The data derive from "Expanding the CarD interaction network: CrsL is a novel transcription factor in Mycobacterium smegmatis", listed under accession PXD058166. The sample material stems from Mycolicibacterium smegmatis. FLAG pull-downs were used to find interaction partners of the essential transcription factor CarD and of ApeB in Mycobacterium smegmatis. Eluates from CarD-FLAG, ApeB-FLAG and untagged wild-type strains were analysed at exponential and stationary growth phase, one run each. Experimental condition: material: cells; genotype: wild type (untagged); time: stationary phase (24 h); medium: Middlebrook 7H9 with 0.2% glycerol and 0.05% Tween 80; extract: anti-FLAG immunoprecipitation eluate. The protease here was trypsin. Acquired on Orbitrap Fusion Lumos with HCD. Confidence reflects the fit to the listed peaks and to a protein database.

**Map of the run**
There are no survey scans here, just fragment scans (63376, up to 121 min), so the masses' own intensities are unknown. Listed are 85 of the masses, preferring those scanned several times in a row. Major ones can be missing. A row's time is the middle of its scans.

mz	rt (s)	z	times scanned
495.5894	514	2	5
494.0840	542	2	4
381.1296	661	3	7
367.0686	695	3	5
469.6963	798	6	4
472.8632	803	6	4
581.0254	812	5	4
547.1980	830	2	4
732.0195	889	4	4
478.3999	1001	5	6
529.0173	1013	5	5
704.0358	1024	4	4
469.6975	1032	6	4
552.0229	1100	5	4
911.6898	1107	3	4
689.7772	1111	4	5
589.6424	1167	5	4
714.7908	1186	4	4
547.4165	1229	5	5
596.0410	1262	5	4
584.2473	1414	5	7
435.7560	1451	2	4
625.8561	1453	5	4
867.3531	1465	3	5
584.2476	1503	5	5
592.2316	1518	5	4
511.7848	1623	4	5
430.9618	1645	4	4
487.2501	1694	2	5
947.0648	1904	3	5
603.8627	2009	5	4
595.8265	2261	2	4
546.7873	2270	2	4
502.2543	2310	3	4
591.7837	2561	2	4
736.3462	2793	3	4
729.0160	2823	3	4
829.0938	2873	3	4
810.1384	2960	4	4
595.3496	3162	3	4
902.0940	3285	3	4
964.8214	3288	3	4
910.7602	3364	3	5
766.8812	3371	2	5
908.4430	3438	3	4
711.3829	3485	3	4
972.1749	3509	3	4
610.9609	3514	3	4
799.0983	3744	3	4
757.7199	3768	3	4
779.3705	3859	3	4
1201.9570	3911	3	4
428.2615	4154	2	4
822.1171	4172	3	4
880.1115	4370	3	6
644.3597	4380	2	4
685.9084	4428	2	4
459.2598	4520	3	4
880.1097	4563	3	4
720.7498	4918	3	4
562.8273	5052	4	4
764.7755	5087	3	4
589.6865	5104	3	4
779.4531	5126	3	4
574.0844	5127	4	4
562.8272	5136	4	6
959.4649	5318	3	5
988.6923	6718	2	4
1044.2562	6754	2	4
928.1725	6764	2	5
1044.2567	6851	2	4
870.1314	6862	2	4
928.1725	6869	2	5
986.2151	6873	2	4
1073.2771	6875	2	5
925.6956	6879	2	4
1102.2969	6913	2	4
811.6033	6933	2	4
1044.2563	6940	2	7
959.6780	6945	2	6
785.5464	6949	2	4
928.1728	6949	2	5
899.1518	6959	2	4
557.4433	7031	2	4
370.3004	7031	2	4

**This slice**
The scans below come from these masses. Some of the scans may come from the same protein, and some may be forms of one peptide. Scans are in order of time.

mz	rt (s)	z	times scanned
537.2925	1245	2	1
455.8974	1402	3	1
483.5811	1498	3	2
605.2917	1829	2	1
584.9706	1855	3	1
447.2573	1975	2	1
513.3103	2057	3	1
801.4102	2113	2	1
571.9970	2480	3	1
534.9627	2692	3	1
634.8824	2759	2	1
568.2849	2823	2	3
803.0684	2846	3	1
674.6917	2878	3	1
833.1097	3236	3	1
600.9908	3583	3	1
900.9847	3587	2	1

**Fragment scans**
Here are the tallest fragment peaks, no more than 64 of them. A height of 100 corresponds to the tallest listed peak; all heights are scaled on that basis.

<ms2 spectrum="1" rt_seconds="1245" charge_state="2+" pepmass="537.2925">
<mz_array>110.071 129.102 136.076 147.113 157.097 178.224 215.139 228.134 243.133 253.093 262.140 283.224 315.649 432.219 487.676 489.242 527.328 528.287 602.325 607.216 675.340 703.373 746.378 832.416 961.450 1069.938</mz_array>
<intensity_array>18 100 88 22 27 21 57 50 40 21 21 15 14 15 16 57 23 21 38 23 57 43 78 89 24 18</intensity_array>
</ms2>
Matched peaks: no assignments
Best hit: unassigned
Several fragments fit a peptide of similar m/z: IEETLGDAAR, charge 2, m/z 537.77; its peaks: 243.133 = b2, 432.219 = y4, 489.242 = y5, 602.325 = y6, 703.373 = y7, 832.416 = y8

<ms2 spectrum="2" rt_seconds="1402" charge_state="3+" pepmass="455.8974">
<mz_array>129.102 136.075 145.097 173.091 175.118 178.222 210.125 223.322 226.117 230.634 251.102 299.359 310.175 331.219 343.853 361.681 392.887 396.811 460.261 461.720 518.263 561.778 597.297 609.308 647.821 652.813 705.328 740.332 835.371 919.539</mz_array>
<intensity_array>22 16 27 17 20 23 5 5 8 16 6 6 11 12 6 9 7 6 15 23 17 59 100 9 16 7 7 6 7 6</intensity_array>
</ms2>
Matched peaks: 145.097 = a2, 173.091 = b2, 175.118 = y1, 226.117 = b3-18, 230.634 = y3(2+), 331.219 = y2, 361.681 = y5(2+), 460.261 = y3, 461.720 = y7(2+), 518.263 = y8(2+), 561.778 = y9(2+), 597.297 = y10(2+), 647.821 = y11(2+), 705.328 = y5-17
Best hit: ATASIAEFDERR
Match confidence: firm
Source protein: DUF4229 domain-containing protein (MSMEI_0951, I7G2T6)

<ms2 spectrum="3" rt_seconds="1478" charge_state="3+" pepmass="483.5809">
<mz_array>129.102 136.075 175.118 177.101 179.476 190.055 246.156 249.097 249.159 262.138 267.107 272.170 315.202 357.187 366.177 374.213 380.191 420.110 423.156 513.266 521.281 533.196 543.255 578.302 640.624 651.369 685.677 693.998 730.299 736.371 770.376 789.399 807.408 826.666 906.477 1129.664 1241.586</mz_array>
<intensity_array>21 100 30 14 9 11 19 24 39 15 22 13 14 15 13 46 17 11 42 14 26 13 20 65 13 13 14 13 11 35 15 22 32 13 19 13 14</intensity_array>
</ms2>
Matched peaks: 136.075 = Imm-Y, 175.118 = y1, 246.156 = y2, 249.097 = EH-18 internal, 249.159 = a2, 267.107 = EH internal, 357.187 = b6(2+), 366.177 = EHV internal, 374.213 = y3, 380.191 = LEH internal, 513.266 = y10-18(2+), 521.281 = y4, 543.255 = b4, 578.302 = y5, 736.371 = y7, 770.376 = b7, 789.399 = y8-18, 807.408 = y8, 906.477 = y9
Best hit: YLEHVAGTGFQAR
Match confidence: firm
Source protein: Methyltransferase type 11 (MSMEI_5042, I7GDM7)

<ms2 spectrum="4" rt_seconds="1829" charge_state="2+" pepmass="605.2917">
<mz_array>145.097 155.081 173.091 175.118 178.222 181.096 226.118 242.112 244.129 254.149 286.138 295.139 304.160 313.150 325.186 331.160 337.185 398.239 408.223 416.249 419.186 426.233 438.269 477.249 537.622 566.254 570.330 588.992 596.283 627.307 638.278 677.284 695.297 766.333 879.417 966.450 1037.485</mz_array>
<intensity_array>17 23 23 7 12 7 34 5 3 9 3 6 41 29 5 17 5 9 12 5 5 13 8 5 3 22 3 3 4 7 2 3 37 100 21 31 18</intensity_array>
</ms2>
Against scan 2, this peptide measures about 156.10 Da lighter. The peaks in common include that scan's b2 and y1. Moved by the same mass: scan 2's y3 to 304.160 (y2 here).
Matched peaks: 145.097 = a2, 155.081 = b2-18, 173.091 = b2, 175.118 = y1, 226.118 = b3-18, 244.129 = b3, 304.160 = y2, 313.150 = b4-18, 331.160 = b4, 419.186 = y3, 426.233 = b5-18, 566.254 = y4, 596.283 = prec-18(2+), 677.284 = y5-18, 695.297 = y5, 766.333 = y6, 879.417 = y7, 966.450 = y8, 1037.485 = y9
Best hit: ATASIAEFDER
Match confidence: firm
Source protein: DUF4229 domain-containing protein (MSMEI_0951, I7G2T6)

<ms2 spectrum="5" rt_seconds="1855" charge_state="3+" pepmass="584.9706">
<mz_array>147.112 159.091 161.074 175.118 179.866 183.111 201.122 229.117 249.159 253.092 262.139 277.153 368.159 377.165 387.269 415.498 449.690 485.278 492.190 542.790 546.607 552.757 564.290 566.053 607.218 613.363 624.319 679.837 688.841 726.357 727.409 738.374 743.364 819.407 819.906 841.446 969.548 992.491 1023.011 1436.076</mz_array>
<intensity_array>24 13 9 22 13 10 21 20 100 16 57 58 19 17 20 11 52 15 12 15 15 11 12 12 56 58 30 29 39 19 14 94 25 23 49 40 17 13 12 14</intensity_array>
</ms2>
Matched peaks: no assignments
Best hit: no peptide assigned

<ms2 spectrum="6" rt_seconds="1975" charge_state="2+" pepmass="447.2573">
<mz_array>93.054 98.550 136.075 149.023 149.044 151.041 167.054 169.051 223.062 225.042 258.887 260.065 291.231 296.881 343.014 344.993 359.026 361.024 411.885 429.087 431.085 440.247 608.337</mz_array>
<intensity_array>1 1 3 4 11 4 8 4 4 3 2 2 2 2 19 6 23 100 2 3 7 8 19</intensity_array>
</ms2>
Matched peaks: 440.247 = b5, 608.337 = b7
Best hit: TPAAVPAPVA
Match confidence: tentative
Source protein: Unidentified antibiotic-transport integral membrane ABC transporter (MSMEI_3038, I7G1A7), if the peptide is right

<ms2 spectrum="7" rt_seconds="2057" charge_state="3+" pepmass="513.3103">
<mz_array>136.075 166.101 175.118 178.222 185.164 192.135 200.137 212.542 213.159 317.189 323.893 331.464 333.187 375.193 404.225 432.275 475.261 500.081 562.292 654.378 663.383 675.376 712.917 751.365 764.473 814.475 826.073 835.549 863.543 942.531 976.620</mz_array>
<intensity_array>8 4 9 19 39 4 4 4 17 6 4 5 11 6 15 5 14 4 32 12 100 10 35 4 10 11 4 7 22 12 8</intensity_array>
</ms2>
Matched peaks: 175.118 = y1, 185.164 = a2, 213.159 = b2, 333.187 = y3, 404.225 = y4, 432.275 = b8(2+), 475.261 = y5, 562.292 = y6, 654.378 = y13-18(2+), 663.383 = y13(2+), 675.376 = y7, 712.917 = y14(2+), 764.473 = b7, 835.549 = a8, 863.543 = b8, 942.531 = y10, 976.620 = b9
Best hit: IVNLRPAVLSAAASR
Match confidence: firm
Source protein: Salicylate hydroxylase (MSMEG_4641, A0R165)

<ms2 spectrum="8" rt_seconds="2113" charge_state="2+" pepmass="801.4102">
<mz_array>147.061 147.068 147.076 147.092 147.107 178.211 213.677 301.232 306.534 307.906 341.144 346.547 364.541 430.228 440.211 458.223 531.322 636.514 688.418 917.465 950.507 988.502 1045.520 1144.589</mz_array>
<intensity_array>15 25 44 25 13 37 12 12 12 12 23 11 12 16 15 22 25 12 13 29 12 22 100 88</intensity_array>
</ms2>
Matched peaks: 341.144 = b4-18, 430.228 = a5, 440.211 = b5-18, 458.223 = b5, 531.322 = y5, 917.465 = y9, 988.502 = y10, 1045.520 = y11, 1144.589 = y12
Best hit: EASAVVGADGVDSVVAR
Match confidence: good
Source protein: Salicylate hydroxylase (MSMEG_4641, A0R165)

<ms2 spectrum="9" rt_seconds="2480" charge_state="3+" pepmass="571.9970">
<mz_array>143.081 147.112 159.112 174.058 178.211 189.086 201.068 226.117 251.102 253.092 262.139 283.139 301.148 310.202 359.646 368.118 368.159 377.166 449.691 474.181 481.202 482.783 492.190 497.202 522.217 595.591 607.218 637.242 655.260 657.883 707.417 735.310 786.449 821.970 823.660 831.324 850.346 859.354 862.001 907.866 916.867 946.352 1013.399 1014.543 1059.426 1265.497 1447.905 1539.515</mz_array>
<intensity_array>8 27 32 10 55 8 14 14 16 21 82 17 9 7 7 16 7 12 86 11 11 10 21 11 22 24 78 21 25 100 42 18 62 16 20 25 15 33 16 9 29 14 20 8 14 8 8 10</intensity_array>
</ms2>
Matched peaks: 143.081 = b2, 283.139 = b4-18, 301.148 = b4, 657.883 = y13(2+), 707.417 = y14(2+), 786.449 = y16(2+), 821.970 = y17(2+), 1014.543 = y10-17
Best hit: AASAVGLIAAGRYPALGR
Match confidence: tentative
Source protein: DoxX-like family protein (MSMEI_3075, I7GAL3), if the peptide is right

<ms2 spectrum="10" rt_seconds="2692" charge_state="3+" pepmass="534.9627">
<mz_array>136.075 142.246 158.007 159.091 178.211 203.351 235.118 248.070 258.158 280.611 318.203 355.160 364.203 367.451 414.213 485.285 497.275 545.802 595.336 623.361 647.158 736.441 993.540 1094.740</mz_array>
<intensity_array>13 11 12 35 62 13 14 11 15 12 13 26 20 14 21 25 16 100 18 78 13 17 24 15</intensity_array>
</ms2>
Matched peaks: 159.091 = Imm-W, 235.118 = PH internal, 258.158 = y2-18, 355.160 = PGAE internal, 414.213 = b4, 497.275 = y9(2+), 545.802 = y10(2+), 595.336 = y11(2+), 623.361 = y5, 736.441 = y6, 993.540 = y9
Best hit: AGVWVPGAELPHITR
Match confidence: good
Source protein: ABC transporter related protein (MSMEI_6542, I7FVL1)

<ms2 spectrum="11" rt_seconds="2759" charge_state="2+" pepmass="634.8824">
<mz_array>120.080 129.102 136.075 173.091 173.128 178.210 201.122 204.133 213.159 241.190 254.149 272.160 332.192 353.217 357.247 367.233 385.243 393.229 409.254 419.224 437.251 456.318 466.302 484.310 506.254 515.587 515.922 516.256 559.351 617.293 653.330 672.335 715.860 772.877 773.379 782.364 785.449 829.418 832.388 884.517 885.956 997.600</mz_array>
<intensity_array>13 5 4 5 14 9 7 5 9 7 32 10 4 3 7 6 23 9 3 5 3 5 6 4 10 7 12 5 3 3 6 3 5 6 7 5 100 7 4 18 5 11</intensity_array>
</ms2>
Matched peaks: 173.091 = b2, 173.128 = TV-28 internal, 201.122 = TV internal, 213.159 = VL internal, 254.149 = b3-18, 272.160 = b3, 357.247 = a4, 367.233 = b4-18, 385.243 = b4, 393.229 = y7(2+), 456.318 = a5, 466.302 = b5-18, 484.310 = b5, 559.351 = y5, 785.449 = y7, 884.517 = y8, 997.600 = y9
Best hit: ATVLVPEAVLTR
Match confidence: good
Source protein: Salicylate hydroxylase (MSMEG_4641, A0R165)
Apparently also in the isolation window: MRLEKEIETYHNLLEGGQEDFESSGAGK, charge 5, m/z 634.30; its peaks: 204.133 = y2, 332.192 = y4, 419.224 = y5, 506.254 = y6, 782.364 = y8

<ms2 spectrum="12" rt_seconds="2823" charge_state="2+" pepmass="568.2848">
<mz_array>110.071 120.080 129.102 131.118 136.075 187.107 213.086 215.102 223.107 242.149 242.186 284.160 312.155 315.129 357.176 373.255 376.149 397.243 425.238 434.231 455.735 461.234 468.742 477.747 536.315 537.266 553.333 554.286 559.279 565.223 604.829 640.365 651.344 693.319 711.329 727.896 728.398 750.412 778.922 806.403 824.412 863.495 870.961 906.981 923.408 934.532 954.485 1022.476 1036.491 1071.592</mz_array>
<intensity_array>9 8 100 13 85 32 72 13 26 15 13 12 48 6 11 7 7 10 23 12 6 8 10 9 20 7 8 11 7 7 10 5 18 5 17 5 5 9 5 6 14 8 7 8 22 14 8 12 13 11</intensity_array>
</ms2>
Matched peaks: 120.080 = Imm-F, 129.102 = y1-18, 187.107 = a2, 215.102 = b2, 284.160 = a3, 312.155 = b3, 461.234 = y9(2+), 559.279 = prec-18(2+), 806.403 = y8-18, 824.412 = y8, 1036.491 = y10
Best hit: VDPFSVSAADK
Match confidence: tentative
Source protein: Modulator of DNA gyrase (MSMEG_4464, A0R0P9), if the peptide is right
Apparently also in the isolation window: LQDVAANTFVHHALVDYVVR, charge 4, m/z 567.55; its peaks: 242.149 = b2, 357.176 = b3, 373.255 = y3, 536.315 = y4, 651.344 = y5, 750.412 = y6, 863.495 = y7, 934.532 = y8, 1071.592 = y9

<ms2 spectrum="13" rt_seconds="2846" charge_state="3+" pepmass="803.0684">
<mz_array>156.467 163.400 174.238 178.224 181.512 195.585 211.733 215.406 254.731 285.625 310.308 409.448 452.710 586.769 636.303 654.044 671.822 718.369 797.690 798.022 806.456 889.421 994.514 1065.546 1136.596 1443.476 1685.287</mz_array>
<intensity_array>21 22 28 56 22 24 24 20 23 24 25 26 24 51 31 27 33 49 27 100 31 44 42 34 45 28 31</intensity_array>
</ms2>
Matched peaks: 889.421 = b15(2+), 1065.546 = y9, 1136.596 = y10
Best hit: QC[+57.0215]QQLQTAIAEAEQRGELALK + a sodium ion in place of a proton (+21.982 Da) (site open)
Match confidence: tentative

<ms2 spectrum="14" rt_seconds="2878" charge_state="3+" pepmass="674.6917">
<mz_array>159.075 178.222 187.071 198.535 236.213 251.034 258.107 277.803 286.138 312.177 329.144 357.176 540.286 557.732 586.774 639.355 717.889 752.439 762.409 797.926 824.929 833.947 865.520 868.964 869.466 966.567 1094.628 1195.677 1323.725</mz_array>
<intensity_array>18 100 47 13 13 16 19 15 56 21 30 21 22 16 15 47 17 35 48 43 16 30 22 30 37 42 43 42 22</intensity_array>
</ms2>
Matched peaks: 159.075 = a2, 187.071 = b2, 258.107 = EQ internal, 286.138 = b3, 312.177 = y2, 329.144 = AEQ internal, 357.176 = b4, 540.286 = y4, 639.355 = y5, 717.889 = y13-18(2+), 752.439 = y6, 762.409 = y14(2+), 797.926 = y15(2+), 824.929 = y16-17(2+), 865.520 = y7, 868.964 = y17(2+), 869.466 = y17(2+) 13C, 966.567 = y8, 1094.628 = y10, 1195.677 = y11, 1323.725 = y12
Best hit: DAVAAAAEQTGATLIVVEHR
Match confidence: firm
Source protein: ABC transporter related protein (MSMEI_6542, I7FVL1)

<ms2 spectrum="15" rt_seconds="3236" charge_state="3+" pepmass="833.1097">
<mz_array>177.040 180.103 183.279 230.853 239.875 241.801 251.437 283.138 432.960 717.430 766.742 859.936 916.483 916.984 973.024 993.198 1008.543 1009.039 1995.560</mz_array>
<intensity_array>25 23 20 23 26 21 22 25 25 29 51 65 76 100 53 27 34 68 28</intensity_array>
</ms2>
Matched peaks: 283.138 = PGQ internal, 766.742 = y23(3+), 859.936 = y17(2+), 916.483 = y18(2+), 916.984 = y18(2+) 13C, 973.024 = y19(2+), 1008.543 = b12
Best hit: AGAPGQALLSAADLAVGYRGGPVTER
Match confidence: tentative
Source protein: ABC transporter related protein (MSMEI_6542, I7FVL1), if the peptide is right

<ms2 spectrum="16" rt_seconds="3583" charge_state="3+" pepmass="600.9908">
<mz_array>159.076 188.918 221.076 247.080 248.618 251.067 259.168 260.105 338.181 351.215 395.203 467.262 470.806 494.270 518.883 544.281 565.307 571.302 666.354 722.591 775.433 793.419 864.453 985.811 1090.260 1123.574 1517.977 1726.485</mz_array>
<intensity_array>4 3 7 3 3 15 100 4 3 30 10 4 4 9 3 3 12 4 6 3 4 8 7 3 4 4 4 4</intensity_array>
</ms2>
Matched peaks: 338.181 = y2, 395.203 = y3, 467.262 = PGQAL internal, 494.270 = y4, 565.307 = y5, 666.354 = b8, 793.419 = y7, 864.453 = y8, 1123.574 = b13
Best hit: AGAPGQALLSAADLAVGYR
Match confidence: good
Source protein: ABC transporter related protein (MSMEI_6542, I7FVL1)

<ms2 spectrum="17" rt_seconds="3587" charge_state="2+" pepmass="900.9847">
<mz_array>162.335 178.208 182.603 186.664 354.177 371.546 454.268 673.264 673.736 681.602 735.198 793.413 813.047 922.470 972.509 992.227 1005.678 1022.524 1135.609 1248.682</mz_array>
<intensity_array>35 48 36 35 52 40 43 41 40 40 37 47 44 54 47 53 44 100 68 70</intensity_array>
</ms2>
Matched peaks: 354.177 = b5, 793.413 = y7, 1022.524 = y10, 1135.609 = y11, 1248.682 = y12
Best hit: AGAPGQALLSAADLAVGYR
Match confidence: good
Source protein: ABC transporter related protein (MSMEI_6542, I7FVL1)

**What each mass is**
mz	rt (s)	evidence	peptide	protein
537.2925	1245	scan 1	unlabelled	-
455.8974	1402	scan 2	ATASIAEFDERR	DUF4229 domain-containing protein (I7G2T6)
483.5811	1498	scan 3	YLEHVAGTGFQAR	Methyltransferase type 11 (I7GDM7)
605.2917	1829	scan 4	ATASIAEFDER	DUF4229 domain-containing protein (I7G2T6)
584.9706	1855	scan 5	unlabelled	-
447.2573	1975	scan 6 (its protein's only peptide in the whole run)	TPAAVPAPVA (uncertain)	Unidentified antibiotic-transport integral membrane ABC transporter (I7G1A7), if the peptide is right (rests on one peptide)
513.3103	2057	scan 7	IVNLRPAVLSAAASR	Salicylate hydroxylase (A0R165)
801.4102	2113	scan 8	EASAVVGADGVDSVVAR	Salicylate hydroxylase (A0R165)
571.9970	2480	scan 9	AASAVGLIAAGRYPALGR (uncertain)	DoxX-like family protein (I7GAL3), if the peptide is right
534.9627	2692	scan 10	AGVWVPGAELPHITR	ABC transporter related protein (I7FVL1)
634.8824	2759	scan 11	ATVLVPEAVLTR	Salicylate hydroxylase (A0R165)
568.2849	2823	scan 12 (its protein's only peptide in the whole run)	VDPFSVSAADK (uncertain)	Modulator of DNA gyrase (A0R0P9), if the peptide is right (rests on one peptide)
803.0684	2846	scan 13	QC[+57.0215]QQLQTAIAEAEQRGELALK plus a sodium ion in place of a proton (+21.982 Da), site not determined (only a guess)	-
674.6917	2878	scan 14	DAVAAAAEQTGATLIVVEHR	ABC transporter related protein (I7FVL1)
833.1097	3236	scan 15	AGAPGQALLSAADLAVGYRGGPVTER (uncertain)	ABC transporter related protein (I7FVL1), if the peptide is right
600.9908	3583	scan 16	AGAPGQALLSAADLAVGYR	ABC transporter related protein (I7FVL1)
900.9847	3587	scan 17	AGAPGQALLSAADLAVGYR	ABC transporter related protein (I7FVL1)

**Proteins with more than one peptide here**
- Scans 2 and 4: 2 peptides of DUF4229 domain-containing protein (MSMEI_0951, I7G2T6). These scans cover residues 96-107 of its 124 residues.
- Scans 7, 8 and 11: 3 peptides of Salicylate hydroxylase (MSMEG_4641, A0R165). These scans cover residues 146-162 and 341-367 of its 382 residues.
- Scans 10, 14, 16 and 17: 3 peptides of ABC transporter related protein (MSMEI_6542, I7FVL1). These scans cover residues 185-204 and 244-277 of its 491 residues. Scan 15 may belong here too.